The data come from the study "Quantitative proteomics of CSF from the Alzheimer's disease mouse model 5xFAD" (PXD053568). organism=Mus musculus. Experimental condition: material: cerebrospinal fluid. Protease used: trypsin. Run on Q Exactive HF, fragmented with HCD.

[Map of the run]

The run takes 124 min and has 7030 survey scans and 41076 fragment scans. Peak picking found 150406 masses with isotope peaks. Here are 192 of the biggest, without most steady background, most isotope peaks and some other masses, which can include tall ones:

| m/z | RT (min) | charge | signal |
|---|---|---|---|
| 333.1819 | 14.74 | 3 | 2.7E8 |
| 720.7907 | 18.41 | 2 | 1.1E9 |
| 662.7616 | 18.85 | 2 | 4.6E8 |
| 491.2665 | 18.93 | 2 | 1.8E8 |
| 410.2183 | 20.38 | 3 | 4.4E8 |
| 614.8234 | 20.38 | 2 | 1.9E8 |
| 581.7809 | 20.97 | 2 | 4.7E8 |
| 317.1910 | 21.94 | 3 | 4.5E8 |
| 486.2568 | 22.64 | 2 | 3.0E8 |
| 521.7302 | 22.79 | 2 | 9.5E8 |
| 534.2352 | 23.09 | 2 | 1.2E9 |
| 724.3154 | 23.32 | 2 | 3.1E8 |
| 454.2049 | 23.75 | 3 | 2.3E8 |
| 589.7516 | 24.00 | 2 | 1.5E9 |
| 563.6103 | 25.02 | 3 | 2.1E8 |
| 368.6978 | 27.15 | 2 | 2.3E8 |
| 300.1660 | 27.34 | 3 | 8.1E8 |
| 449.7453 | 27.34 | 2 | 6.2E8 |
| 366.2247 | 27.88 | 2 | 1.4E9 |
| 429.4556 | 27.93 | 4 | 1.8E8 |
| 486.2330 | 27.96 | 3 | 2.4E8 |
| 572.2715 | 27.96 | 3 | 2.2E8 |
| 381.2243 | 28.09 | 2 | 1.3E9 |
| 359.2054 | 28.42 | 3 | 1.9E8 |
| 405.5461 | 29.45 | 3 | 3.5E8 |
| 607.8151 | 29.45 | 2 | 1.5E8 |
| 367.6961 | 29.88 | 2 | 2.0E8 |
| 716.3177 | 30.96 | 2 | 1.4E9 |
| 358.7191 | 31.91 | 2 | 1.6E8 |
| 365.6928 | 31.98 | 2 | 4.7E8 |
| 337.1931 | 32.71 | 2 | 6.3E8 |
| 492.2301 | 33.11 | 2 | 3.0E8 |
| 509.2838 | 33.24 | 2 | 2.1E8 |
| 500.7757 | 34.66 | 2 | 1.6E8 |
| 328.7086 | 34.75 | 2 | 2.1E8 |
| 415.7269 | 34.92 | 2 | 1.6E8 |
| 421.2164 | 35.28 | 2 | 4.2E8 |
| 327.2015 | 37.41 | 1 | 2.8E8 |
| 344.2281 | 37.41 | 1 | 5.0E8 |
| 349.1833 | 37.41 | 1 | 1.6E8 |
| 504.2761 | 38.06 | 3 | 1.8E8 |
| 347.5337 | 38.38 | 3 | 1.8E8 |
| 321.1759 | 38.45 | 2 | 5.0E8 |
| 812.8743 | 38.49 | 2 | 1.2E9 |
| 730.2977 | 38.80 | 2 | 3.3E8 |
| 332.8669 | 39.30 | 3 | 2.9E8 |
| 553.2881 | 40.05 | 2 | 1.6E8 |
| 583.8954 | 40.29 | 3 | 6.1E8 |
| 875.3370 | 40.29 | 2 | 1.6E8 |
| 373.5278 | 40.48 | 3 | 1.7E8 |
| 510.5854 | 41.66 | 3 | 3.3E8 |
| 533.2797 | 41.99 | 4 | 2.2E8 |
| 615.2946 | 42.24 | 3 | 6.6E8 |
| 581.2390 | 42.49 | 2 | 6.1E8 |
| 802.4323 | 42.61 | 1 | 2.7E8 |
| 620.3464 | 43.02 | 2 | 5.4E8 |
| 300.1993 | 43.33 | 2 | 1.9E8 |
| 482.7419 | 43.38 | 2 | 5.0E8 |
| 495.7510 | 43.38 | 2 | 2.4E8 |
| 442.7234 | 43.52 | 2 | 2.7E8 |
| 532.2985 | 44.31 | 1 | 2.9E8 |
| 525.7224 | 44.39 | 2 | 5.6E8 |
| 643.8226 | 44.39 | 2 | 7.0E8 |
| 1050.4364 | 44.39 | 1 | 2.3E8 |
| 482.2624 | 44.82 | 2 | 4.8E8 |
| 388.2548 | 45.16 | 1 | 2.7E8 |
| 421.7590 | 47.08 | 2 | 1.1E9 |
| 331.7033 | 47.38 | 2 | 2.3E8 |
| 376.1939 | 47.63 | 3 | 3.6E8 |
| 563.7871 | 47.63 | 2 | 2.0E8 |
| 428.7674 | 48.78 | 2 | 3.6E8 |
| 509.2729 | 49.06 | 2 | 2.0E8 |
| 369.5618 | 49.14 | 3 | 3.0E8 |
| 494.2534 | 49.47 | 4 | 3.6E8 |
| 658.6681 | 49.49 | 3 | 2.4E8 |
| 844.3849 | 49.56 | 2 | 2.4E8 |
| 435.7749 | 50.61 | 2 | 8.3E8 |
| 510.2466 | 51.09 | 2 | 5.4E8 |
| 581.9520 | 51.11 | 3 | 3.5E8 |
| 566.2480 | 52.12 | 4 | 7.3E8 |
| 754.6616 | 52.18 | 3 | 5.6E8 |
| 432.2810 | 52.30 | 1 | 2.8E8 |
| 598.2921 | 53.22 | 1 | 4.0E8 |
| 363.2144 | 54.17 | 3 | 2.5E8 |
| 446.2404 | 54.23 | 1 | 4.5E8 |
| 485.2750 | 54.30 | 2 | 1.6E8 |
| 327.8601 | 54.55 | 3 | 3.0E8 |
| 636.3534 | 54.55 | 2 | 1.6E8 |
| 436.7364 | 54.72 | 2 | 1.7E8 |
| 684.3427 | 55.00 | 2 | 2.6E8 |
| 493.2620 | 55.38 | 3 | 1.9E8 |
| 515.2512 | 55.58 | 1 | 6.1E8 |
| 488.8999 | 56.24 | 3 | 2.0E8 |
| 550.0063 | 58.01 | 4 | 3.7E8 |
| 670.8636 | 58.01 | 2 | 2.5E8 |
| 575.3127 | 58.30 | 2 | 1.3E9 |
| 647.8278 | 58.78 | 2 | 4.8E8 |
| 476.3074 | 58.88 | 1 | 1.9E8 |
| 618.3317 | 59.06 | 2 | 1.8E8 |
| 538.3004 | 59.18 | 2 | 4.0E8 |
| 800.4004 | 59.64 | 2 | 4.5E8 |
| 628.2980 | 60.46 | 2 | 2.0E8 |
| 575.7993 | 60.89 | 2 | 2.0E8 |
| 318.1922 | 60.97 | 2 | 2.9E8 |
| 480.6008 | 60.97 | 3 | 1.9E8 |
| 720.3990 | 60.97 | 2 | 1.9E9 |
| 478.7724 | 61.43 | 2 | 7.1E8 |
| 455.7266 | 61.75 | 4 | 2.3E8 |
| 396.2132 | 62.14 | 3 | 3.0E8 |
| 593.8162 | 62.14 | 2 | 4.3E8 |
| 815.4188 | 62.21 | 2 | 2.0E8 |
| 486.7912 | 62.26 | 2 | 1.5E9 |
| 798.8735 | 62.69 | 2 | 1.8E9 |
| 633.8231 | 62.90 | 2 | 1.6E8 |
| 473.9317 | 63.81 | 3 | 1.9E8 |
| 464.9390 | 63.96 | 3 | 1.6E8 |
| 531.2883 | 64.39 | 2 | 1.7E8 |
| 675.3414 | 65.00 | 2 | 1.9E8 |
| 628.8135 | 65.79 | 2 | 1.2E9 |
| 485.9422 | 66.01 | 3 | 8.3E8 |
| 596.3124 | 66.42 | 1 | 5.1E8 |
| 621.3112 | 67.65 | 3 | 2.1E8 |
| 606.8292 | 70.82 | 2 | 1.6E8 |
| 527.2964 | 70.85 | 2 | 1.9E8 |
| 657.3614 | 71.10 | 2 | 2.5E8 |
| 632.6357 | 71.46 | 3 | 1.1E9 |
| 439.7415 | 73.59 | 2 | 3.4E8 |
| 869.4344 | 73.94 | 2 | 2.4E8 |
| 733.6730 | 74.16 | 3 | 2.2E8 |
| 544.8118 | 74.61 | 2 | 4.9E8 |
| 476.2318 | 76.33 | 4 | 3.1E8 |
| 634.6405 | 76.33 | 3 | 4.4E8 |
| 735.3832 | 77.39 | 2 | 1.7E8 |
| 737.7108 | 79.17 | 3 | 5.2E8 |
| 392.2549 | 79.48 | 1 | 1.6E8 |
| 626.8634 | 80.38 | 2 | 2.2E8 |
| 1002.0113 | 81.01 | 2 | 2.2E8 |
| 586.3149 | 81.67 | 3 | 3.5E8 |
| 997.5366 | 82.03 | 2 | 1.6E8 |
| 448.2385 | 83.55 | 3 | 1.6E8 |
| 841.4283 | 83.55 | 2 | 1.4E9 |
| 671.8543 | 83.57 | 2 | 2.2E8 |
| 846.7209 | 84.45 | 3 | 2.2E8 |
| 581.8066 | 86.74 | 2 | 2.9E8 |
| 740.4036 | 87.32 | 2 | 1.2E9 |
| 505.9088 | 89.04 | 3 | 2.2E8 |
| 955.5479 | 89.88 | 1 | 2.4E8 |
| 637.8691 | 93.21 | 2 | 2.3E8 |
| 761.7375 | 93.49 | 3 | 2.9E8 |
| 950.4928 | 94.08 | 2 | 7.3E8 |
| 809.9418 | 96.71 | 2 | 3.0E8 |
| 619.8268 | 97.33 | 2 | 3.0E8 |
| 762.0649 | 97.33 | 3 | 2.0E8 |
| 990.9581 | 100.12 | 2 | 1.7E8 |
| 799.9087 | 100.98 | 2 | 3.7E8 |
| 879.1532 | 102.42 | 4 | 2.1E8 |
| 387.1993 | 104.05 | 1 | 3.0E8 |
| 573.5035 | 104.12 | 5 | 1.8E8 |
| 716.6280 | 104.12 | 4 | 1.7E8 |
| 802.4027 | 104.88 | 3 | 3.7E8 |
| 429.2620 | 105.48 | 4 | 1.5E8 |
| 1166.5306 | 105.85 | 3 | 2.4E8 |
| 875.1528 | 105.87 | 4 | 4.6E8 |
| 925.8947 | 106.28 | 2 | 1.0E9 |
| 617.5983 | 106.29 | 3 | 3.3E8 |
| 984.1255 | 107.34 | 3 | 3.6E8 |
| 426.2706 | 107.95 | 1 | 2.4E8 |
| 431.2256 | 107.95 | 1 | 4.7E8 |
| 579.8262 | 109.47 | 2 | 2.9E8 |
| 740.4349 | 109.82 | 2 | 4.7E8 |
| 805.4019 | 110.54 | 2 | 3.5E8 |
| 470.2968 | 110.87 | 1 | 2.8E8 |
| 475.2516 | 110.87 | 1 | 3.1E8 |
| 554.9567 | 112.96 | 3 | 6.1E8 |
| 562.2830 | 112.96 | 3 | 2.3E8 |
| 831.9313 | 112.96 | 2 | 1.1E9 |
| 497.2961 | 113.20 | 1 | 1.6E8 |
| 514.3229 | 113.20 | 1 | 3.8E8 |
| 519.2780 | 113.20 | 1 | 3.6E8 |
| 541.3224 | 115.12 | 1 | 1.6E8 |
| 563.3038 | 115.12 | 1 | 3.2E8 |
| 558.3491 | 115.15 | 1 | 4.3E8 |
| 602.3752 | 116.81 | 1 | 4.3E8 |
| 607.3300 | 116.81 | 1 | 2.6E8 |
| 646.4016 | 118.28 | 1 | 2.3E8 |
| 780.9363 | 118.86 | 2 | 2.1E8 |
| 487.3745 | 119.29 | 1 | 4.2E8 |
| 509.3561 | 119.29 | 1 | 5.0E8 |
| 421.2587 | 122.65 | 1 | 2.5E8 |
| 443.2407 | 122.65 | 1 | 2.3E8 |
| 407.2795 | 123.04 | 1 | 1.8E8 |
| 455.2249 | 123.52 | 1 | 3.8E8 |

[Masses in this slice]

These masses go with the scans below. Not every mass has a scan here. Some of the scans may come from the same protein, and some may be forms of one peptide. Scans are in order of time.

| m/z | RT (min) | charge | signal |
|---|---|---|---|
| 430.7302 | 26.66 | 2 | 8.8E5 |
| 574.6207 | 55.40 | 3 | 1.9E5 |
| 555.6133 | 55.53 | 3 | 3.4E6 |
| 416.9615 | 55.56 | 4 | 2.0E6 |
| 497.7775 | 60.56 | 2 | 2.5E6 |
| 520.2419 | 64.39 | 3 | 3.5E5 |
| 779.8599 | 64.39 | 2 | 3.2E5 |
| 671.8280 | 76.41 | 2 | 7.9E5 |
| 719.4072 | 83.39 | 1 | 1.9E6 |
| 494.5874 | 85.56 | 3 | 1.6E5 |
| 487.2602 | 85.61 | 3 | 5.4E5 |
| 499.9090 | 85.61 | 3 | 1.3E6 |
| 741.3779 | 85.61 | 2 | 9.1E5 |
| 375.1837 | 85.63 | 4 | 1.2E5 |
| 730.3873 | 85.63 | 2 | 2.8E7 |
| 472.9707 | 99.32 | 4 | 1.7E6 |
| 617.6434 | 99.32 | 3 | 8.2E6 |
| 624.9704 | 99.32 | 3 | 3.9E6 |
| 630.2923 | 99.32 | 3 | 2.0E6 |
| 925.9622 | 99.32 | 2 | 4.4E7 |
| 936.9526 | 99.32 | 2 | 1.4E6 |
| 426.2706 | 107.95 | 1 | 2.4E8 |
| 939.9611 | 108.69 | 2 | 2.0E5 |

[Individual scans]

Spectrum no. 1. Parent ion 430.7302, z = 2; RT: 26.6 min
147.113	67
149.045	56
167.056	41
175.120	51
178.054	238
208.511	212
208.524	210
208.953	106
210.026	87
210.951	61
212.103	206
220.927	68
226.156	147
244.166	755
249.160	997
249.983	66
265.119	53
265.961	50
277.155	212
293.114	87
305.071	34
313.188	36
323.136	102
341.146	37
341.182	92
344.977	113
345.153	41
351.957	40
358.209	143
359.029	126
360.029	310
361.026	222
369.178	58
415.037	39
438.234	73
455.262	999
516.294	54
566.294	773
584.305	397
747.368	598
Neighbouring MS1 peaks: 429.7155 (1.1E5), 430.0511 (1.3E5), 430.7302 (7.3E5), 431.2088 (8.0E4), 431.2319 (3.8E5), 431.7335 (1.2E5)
Call: LYEPNPK
Conf.: confident
Marked peaks: 455.26 is y4+; 249.16 is a2+; 566.29 is y5-H2O+; 244.17 is y2+; 747.37 is y6+; 584.31 is y5+; 277.16 is b2+; 212.10 is int(PN); 226.16 is y2-H2O+; 358.21 is y3+; 323.14 is int(EPN-H2O); 341.18 is y3-NH3+; 293.11 is int(YE); 438.23 is y4-NH3+; 147.11 is y1+; 265.12 is int(YE-CO); 341.15 is int(EPN)

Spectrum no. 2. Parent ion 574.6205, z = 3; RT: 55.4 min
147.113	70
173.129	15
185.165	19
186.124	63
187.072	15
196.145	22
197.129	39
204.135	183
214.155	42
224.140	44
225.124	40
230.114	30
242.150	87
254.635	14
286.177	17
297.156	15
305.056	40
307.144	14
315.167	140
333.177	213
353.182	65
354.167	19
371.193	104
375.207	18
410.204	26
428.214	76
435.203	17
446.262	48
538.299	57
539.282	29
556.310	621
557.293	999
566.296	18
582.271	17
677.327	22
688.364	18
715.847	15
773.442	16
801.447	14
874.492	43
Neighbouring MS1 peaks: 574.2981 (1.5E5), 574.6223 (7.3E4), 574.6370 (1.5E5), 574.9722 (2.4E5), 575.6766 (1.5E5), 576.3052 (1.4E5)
Call: K(+57.02)GHQLQLDYFGAC(+57.02)K
Conf.: doubtful
Not ruled out: (+57.02)-KGHQLQLDYFGAC(+57.02)K - doubtful; KGH(+57.02)QLQLDYFGAC(+57.02)K - doubtful
Localization is not certain.
Marked peaks, taking the likeliest candidate: 147.11 is y1+; 375.21 is b6++; 582.27 is y5+; 435.20 is y4+; 254.64 is b4++; 307.14 is y2+

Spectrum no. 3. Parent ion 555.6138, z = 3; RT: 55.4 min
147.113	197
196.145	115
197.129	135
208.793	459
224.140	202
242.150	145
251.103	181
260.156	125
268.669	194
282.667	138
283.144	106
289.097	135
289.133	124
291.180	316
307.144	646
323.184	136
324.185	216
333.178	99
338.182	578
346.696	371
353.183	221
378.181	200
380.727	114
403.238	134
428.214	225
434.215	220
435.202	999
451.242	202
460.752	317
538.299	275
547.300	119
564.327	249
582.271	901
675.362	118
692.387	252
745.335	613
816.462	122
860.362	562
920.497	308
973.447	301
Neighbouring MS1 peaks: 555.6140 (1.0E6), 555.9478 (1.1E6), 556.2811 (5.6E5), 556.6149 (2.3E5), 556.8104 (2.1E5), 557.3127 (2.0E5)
Call: KGHQLQLDYFGAC(+57.02)K
Conf.: confident
Marked peaks: 435.20 is y4+; 582.27 is y5+; 307.14 is y2+; 745.34 is y6+; 338.18 is b6-NH3++; 860.36 is y7+; 346.70 is b6++; 460.75 is b8++; 920.50 is b8+; 973.45 is y8+; 692.39 is b6+; 564.33 is b5+; 434.22 is b4-NH3+; 451.24 is b4+; 378.18 is y3+; 147.11 is y1+; 242.15 is int(QL); 282.67 is b5++; 323.18 is b3+; 289.10 is int(GAC(+57.02)); 403.24 is b7++; 289.13 is y2-H2O+; 547.30 is b5-NH3+; 675.36 is b6-NH3+

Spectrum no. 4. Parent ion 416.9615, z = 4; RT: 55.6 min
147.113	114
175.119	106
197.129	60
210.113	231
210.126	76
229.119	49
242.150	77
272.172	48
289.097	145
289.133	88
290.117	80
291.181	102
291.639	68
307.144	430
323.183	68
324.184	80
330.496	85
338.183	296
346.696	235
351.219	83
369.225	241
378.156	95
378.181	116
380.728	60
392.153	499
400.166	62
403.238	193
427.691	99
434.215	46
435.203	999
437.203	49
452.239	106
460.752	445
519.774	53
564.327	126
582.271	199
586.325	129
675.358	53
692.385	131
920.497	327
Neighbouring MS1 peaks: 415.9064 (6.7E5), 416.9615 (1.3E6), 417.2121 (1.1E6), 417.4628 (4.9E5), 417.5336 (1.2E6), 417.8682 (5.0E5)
The same neutral mass as scan 3, at another charge and at about the same time. The peaks in common include that scan's b7++, b8+, b8++, y1+, y2+, y3+, y4+ and y5+.
Call: KGHQLQLDYFGAC(+57.02)K
Conf.: confident
Marked peaks: 435.20 is y4+; 460.75 is b8++; 307.14 is y2+; 920.50 is b8+; 338.18 is b6-NH3++; 346.70 is b6++; 582.27 is y5+; 403.24 is b7++; 289.10 is int(GAC(+57.02)); 692.39 is b6+; 564.33 is b5+; 378.18 is y3+; 147.11 is y1+; 452.24 is b8-NH3++; 289.13 is y2-H2O+; 290.12 is y2-NH3+; 242.15 is int(QL); 291.64 is y5++; 323.18 is b3+; 675.36 is b6-NH3+; 229.12 is int(LD); 434.22 is b4-NH3+

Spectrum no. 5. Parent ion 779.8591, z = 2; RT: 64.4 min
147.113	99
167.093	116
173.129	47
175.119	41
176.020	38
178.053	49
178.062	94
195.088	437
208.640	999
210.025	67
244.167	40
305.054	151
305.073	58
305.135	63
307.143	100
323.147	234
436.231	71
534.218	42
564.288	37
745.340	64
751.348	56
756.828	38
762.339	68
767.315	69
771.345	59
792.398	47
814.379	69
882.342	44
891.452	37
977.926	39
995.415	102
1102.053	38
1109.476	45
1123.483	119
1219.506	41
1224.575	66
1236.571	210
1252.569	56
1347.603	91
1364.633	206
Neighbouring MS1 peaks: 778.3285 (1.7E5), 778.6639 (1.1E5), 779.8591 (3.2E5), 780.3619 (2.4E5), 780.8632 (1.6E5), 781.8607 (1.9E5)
Relative to scan 4, the neutral mass is about 106.11 Da lighter. Recurring here: scan 4's y1+ and y2+. Shifted by that mass: that scan's b8+ to 814.38 (b7+ here).
Call: GHQLQLDYFGAC(+57.02)K and a sodium ion in place of a proton (+21.982 Da), position not fixed by the fragments
Conf.: fairly confident
Marked peaks: 195.09 is b2+; 323.15 is b3+; 1236.57 is y10+; 1364.63 is y11+; 1123.48 is y9+; 167.09 is a2+; 995.42 is y8+; 307.14 is y2+; 147.11 is y1+; 1347.60 is y11-NH3+; 436.23 is b4+; 814.38 is b7+; 1224.58 is a11+; 745.34 is y6+; 305.14 is b3-H2O+; 771.35 is prec-NH3++; 1252.57 is b11+; 751.35 is y12++; 882.34 is y7+; 564.29 is b5+

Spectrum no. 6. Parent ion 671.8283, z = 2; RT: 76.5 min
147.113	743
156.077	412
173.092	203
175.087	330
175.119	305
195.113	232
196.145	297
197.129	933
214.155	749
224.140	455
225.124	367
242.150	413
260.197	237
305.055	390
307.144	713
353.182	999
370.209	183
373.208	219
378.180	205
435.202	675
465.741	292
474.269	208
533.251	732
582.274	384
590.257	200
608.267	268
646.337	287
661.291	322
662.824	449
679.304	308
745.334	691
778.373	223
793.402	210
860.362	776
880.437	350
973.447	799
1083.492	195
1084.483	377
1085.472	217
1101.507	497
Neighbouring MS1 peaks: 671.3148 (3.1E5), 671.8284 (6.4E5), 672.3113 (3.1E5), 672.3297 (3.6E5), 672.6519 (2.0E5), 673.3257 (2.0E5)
Relative to scan 4, this peptide measures about 322.17 Da lighter. Recurring here: scan 4's y1+, y2+, y3+, y4+ and y5+. Shifted by that mass: that scan's b5+ to 242.15 (b2+ here), b6+ to 370.21 (b3+ here).
Call: QLQLDYFGAC(+57.02)K
Conf.: confident
Marked peaks: 353.18 is b3-NH3+; 973.45 is y8+; 860.36 is y7+; 214.16 is a2+; 147.11 is y1+; 307.14 is y2+; 745.33 is y6+; 435.20 is y4+; 1101.51 is y9+; 224.14 is b2-H2O+; 662.82 is prec-H2O++; 242.15 is b2+; 582.27 is y5+; 1084.48 is y9-NH3+; 225.12 is b2-NH3+; 378.18 is y3+; 1083.49 is y9-H2O+; 370.21 is b3+

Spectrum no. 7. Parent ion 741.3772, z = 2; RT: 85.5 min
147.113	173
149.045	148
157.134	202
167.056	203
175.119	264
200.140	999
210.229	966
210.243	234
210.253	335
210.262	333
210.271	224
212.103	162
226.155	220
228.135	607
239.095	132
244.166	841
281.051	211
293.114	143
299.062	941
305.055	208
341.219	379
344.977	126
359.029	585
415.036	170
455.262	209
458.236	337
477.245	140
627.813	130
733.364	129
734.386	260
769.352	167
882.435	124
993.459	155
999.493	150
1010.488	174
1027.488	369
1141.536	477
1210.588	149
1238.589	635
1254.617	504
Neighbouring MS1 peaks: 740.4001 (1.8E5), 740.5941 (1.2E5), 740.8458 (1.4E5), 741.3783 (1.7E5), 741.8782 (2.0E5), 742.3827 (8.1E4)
Relative to scan 1, the neutral mass is about 621.29 Da heavier. Recurring here: that scan's y1+, y2+ and y4+.
Call: NILMQLYEPNPK with a sodium ion in place of a proton (+21.982 Da) (unlocalised)
Conf.: fairly confident
Marked peaks: 200.14 is a2+; 244.17 is y2+; 1238.59 is b10+; 228.14 is b2+; 1254.62 is y10+; 1141.54 is y9+; 341.22 is b3+; 1027.49 is b8+; 226.16 is y2-H2O+; 455.26 is y4+; 1010.49 is y8+; 147.11 is y1+; 769.35 is y6+; 212.10 is int(PN); 993.46 is y8-NH3+; 999.49 is a8+; 1210.59 is a10+; 627.81 is y10++; 882.44 is y7+

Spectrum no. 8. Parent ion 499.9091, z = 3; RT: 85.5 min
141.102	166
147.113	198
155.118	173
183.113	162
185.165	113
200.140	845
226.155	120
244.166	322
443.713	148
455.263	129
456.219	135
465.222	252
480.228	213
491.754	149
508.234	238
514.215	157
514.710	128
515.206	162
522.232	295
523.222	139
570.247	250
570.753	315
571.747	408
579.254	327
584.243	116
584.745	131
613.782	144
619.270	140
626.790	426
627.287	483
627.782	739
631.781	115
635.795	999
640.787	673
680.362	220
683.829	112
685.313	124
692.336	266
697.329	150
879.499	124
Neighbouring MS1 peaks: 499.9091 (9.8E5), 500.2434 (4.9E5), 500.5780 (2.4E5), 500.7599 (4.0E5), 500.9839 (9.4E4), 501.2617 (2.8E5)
Relative to scan 7, the neutral mass is about 15.97 Da heavier. Recurring here: scan 7's y1+, y2+ and y4+. Shifted by that mass, divided by the ion's charge: that scan's y10++ to 635.80.
Call: NILMQLYEPNPK with a calcium ion in place of two protons (+37.947 Da) (unlocalised)
Conf.: fairly confident
Marked peaks: 635.80 is y10++; 200.14 is a2+; 627.29 is y10-NH3++; 626.79 is y10-H2O++; 579.25 is y9++; 244.17 is y2+; 570.75 is y9-H2O++ 13C; 692.34 is y11++; 570.25 is y9-H2O++; 147.11 is y1+; 455.26 is y4+; 226.16 is y2-H2O+; 683.83 is y11-NH3++

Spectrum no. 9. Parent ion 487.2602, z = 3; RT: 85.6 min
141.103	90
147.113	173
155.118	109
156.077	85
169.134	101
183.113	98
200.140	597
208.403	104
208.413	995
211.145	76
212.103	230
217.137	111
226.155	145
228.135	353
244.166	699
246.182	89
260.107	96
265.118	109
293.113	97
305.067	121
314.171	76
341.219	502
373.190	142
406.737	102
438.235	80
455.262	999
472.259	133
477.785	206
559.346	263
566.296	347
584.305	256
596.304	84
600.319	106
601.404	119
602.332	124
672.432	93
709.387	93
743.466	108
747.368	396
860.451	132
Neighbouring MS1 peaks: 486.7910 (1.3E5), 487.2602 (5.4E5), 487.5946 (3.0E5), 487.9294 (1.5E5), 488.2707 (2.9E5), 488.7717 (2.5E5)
Against scan 7, the neutral mass is about 21.98 Da lighter. Shared peaks include that scan's b2+, b3+, y1+, y2+ and y4+. Moved by the same mass: that scan's y6+ to 747.37, y7+ to 860.45.
Call: NILMQLYEPNPK
Conf.: confident
Marked peaks: 455.26 is y4+; 244.17 is y2+; 200.14 is a2+; 341.22 is b3+; 747.37 is y6+; 228.14 is b2+; 566.30 is y5-H2O+; 584.31 is y5+; 212.10 is int(PN); 147.11 is y1+; 226.16 is y2-H2O+; 373.19 is int(LMQ); 472.26 is b4+; 860.45 is y7+; 265.12 is int(YE-CO); 600.32 is b5+; 293.11 is int(YE); 260.11 is int(MQ); 438.24 is y4-NH3+

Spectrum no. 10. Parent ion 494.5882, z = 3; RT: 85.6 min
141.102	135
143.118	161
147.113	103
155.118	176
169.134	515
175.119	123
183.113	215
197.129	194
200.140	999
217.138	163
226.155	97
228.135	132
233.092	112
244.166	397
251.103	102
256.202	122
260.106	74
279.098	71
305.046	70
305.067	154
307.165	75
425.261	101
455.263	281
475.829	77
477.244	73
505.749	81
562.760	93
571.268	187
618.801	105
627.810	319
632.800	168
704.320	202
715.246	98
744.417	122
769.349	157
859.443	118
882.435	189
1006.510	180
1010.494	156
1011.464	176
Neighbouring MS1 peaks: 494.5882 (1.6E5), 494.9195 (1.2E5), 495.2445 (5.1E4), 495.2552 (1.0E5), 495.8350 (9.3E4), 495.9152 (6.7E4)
Same neutral mass as scan 7, at another charge and at about the same time. Shared peaks include that scan's b2+, y1+, y2+, y4+, y6+, y7+, y8+ and y10++.
Call: NILMQLYEPNPK plus a sodium ion in place of a proton (+21.982 Da), site not determined
Conf.: fairly confident
Marked peaks: 200.14 is a2+; 244.17 is y2+; 627.81 is y10++; 455.26 is y4+; 882.44 is y7+; 571.27 is y9++; 769.35 is y6+; 1010.49 is y8+; 228.14 is b2+; 859.44 is b7-NH3+; 618.80 is y10-H2O++; 147.11 is y1+; 226.16 is y2-H2O+; 562.76 is y9-NH3++; 505.75 is y8++; 260.11 is int(MQ)

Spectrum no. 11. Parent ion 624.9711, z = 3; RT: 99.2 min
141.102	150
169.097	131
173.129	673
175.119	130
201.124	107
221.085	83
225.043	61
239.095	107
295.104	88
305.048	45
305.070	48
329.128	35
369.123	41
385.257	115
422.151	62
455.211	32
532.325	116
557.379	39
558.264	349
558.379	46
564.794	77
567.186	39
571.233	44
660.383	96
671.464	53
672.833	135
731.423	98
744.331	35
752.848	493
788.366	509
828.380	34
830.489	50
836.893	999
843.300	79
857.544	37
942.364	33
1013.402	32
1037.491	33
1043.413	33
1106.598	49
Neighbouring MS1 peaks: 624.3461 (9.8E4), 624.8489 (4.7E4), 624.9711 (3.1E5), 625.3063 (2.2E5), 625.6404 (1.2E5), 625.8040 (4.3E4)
Call: SIPAC(+57.02)TDFEVAQFPLR with a sodium ion in place of a proton (+21.982 Da) (unlocalised)
Conf.: fairly confident
Marked peaks: 836.89 is y14++; 173.13 is a2+; 788.37 is y13++; 752.85 is y12++; 558.26 is y14+++; 141.10 is int(PA-CO); 672.83 is y11++; 169.10 is int(PA); 175.12 is y1+; 532.33 is y4+; 385.26 is y3+; 201.12 is b2+; 731.42 is y6+; 660.38 is y5+; 830.49 is y7+; 1106.60 is y9+; 567.19 is int(PAC(+57.02)TD(+21.98)); 329.13 is int(PAC(+57.02)); 744.33 is y12-NH3++; 828.38 is y14-NH3++; 1043.41 is b9+

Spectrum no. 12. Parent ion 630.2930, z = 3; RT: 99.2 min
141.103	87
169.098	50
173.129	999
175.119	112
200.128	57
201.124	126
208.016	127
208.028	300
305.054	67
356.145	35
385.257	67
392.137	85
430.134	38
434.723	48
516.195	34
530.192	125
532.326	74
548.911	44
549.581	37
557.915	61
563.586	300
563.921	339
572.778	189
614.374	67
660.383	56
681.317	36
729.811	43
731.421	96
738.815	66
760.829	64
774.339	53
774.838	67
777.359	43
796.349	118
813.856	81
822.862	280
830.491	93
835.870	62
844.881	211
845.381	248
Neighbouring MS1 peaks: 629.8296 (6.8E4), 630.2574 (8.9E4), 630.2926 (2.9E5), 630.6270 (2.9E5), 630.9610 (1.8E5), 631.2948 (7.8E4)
Relative to scan 11, this peptide measures about 15.97 Da heavier. Shared peaks include that scan's b2+, y1+, y3+, y4+, y5+, y6+ and y7+. Moved by the same mass, divided by the ion's charge: scan 11's y12++ to 760.83, y13++ to 796.35, y14++ to 844.88, y14+++ to 563.59.
Call: SIPAC(+57.02)TDFEVAQFPLR with a calcium ion in place of two protons (+37.947 Da); the site is not settled
Conf.: fairly confident
Marked peaks: 173.13 is a2+; 563.92 is y14+++ 13C; 563.59 is y14+++; 845.38 is y14++ 13C; 844.88 is y14++; 201.12 is b2+; 796.35 is y13++; 175.12 is y1+; 731.42 is y6+; 830.49 is y7+; 141.10 is int(PA-CO); 532.33 is y4+; 385.26 is y3+; 760.83 is y12++; 835.87 is y14-H2O++; 660.38 is y5+; 169.10 is int(PA)

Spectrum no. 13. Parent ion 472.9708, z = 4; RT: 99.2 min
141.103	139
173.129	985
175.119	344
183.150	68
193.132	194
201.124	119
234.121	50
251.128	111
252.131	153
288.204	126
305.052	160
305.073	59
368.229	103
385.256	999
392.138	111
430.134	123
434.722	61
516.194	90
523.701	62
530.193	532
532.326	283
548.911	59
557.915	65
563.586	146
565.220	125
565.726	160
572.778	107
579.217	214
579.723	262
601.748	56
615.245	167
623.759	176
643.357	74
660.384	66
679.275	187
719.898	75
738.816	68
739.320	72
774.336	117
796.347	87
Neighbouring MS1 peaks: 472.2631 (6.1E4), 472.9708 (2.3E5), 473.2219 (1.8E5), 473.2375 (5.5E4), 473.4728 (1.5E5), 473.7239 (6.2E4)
The same neutral mass and time as scan 12, whose b2+, y3+, y4+, y5+, y13++ and y14+++ recur. So this is probably the same peptide, although on its own this scan gives no match.
Call: unidentified

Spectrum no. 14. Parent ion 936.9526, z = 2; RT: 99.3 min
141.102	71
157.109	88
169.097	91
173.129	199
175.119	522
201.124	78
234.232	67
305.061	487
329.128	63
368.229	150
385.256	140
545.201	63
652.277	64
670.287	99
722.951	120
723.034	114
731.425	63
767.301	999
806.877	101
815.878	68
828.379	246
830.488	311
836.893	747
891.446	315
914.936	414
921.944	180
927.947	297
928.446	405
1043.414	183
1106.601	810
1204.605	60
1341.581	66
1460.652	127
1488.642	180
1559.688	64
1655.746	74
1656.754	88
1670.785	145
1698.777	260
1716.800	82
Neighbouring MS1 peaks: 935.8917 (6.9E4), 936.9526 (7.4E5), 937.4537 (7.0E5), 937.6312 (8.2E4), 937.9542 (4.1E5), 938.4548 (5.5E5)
Call: SIPAC(+57.02)TDFEVAQFPLR plus a sodium ion in place of a proton (+21.982 Da), site not determined
Conf.: tentative
Marked peaks: 767.30 is b7+; 1106.60 is y9+; 836.89 is y14++; 175.12 is y1+; 928.45 is prec-NH3++; 830.49 is y7+; 927.95 is prec-H2O++; 1698.78 is b15+; 828.38 is y14-NH3++; 173.13 is a2+; 1043.41 is b9+; 1488.64 is b13+; 368.23 is y3-NH3+; 1670.79 is a15+; 385.26 is y3+; 1460.65 is a13+; 169.10 is int(PA); 157.11 is y1-H2O+; 1656.75 is y14-NH3+ 13C; 201.12 is b2+; 1655.75 is y14-NH3+; 141.10 is int(PA-CO); 1341.58 is b12+; 329.13 is int(PAC(+57.02)); 731.43 is y6+

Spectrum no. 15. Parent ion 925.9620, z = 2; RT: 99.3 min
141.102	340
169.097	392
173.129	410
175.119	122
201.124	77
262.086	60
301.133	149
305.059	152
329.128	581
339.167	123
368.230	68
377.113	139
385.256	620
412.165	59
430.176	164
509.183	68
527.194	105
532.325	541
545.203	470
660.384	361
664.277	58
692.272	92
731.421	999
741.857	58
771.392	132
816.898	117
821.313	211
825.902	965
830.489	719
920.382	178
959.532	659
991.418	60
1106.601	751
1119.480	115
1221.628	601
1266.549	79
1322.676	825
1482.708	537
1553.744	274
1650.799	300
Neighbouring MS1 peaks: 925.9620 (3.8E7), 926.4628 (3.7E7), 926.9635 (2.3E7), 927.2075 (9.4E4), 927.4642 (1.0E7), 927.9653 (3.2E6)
Against scan 11, the neutral mass is about 21.98 Da lighter. Recurring here: scan 11's b2+, y1+, y3+, y4+, y5+, y6+, y7+ and y9+. Moved by the same mass, divided by the ion's charge: that scan's y12++ to 741.86, y14++ to 825.90.
Call: SIPAC(+57.02)TDFEVAQFPLR
Conf.: confident
Marked peaks: 731.42 is y6+; 825.90 is y14++; 1322.68 is y11+; 1106.60 is y9+; 830.49 is y7+; 959.53 is y8+; 385.26 is y3+; 1221.63 is y10+; 329.13 is int(PAC(+57.02)); 532.33 is y4+; 1482.71 is y12+; 545.20 is int(PAC(+57.02)TD); 173.13 is a2+; 169.10 is int(PA); 660.38 is y5+; 141.10 is int(PA-CO); 1650.80 is y14+; 1553.74 is y13+; 430.18 is int(PAC(+57.02)T); 377.11 is int(C(+57.02)TD); 175.12 is y1+; 816.90 is y14-H2O++; 692.27 is int(PAC(+57.02)TDF); 201.12 is b2+; 368.23 is y3-NH3+; 262.09 is int(C(+57.02)T); 741.86 is y12++

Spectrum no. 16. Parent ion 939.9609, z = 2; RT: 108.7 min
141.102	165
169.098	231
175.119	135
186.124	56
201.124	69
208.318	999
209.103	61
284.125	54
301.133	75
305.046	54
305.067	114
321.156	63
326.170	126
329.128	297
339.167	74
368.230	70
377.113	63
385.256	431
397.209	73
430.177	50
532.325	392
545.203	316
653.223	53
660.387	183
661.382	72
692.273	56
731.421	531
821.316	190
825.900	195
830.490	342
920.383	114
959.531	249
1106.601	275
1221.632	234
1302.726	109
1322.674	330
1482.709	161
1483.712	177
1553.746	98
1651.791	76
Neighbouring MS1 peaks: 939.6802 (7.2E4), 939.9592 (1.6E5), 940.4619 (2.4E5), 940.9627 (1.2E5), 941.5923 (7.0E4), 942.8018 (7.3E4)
Against scan 15, the neutral mass is about 28.00 Da heavier. The peaks in common include scan 15's y7+, y8+, y9+, y10+, y11+, y12+, y13+ and y14++.
Call: (+27.99)-SIPAC(+57.02)TDFEVAQFPLR
Conf.: leaning
Not ruled out: S(+27.99)IPAC(+57.02)TDFEVAQFPLR - doubtful
Localization is not certain.
Marked peaks, taking the likeliest candidate: 731.42 is y6+; 385.26 is y3+; 532.33 is y4+; 830.49 is y7+; 1322.67 is y11+; 545.20 is int(PAC(+57.02)TD); 329.13 is int(PAC(+57.02)); 1106.60 is y9+; 959.53 is y8+; 1221.63 is y10+; 169.10 is int(PA); 825.90 is y14++; 660.39 is y5+; 1483.71 is y12+ 13C; 141.10 is int(PA-CO); 1482.71 is y12+; 175.12 is y1+; 326.17 is b3+; 920.38 is b8+; 1553.75 is y13+; 397.21 is b4+; 368.23 is y3-NH3+; 201.12 is a2+; 377.11 is int(C(+57.02)TD); 692.27 is int(PAC(+57.02)TDF); 430.18 is int(PAC(+57.02)T)

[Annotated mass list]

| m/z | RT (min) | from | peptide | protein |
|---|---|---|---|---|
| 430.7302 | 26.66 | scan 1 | LYEPNPK | Sparcl1 |
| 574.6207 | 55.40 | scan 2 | K(+57.02)GHQLQLDYFGAC(+57.02)K (only a guess) | Sparcl1, if the peptide is right |
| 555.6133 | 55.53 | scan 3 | KGHQLQLDYFGAC(+57.02)K | Sparcl1 |
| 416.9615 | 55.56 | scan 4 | KGHQLQLDYFGAC(+57.02)K | Sparcl1 |
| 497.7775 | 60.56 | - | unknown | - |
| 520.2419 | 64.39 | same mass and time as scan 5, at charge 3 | GHQLQLDYFGAC(+57.02)K and a sodium ion in place of a proton (+21.982 Da), position not fixed by the fragments | Sparcl1 |
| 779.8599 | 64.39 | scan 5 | GHQLQLDYFGAC(+57.02)K plus a sodium ion in place of a proton (+21.982 Da), site not determined | Sparcl1 |
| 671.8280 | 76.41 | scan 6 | QLQLDYFGAC(+57.02)K | Sparcl1 |
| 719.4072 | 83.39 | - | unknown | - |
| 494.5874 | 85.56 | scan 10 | NILMQLYEPNPK plus a sodium ion in place of a proton (+21.982 Da), site not determined | Sparcl1 |
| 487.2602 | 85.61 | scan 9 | NILMQLYEPNPK | Sparcl1 |
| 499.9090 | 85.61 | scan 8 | NILMQLYEPNPK + a calcium ion in place of two protons (+37.947 Da) (site open) | Sparcl1 |
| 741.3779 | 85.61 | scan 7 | NILMQLYEPNPK with a sodium ion in place of a proton (+21.982 Da) (unlocalised) | Sparcl1 |
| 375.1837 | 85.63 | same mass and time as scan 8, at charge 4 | NILMQLYEPNPK and a calcium ion in place of two protons (+37.947 Da), position not fixed by the fragments | Sparcl1 |
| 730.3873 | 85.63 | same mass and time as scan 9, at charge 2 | NILMQLYEPNPK | Sparcl1 |
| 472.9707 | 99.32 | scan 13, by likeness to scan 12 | SIPAC(+57.02)TDFEVAQFPLR, carrying a calcium ion in place of two protons (+37.947 Da) at an undetermined site | Sparcl1 |
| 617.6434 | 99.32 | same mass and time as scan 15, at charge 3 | SIPAC(+57.02)TDFEVAQFPLR | Sparcl1 |
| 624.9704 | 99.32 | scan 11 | SIPAC(+57.02)TDFEVAQFPLR with a sodium ion in place of a proton (+21.982 Da); the site is not settled | Sparcl1 |
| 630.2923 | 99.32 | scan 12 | SIPAC(+57.02)TDFEVAQFPLR and a calcium ion in place of two protons (+37.947 Da), position not fixed by the fragments | Sparcl1 |
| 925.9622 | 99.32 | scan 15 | SIPAC(+57.02)TDFEVAQFPLR | Sparcl1 |
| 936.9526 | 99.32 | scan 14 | SIPAC(+57.02)TDFEVAQFPLR with a sodium ion in place of a proton (+21.982 Da) (unlocalised) (only a guess) | Sparcl1, if the peptide is right |
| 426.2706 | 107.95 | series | probably an ethoxylated polymer, one of a series 44.026 Da apart in neutral mass | - |
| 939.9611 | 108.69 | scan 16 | (+27.99)-SIPAC(+57.02)TDFEVAQFPLR (site uncertain) | Sparcl1 |

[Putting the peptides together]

- Scans 1, 3, 4, 5, 6, 7, 8, 9, 10, 11, 12, 15 and 16: 6 peptides of SPARC-like protein 1 (Sparcl1, P70663). These scans cover residues 483-512 and 519-530 of its 650 residues. Scans 2 and 14 may belong here too.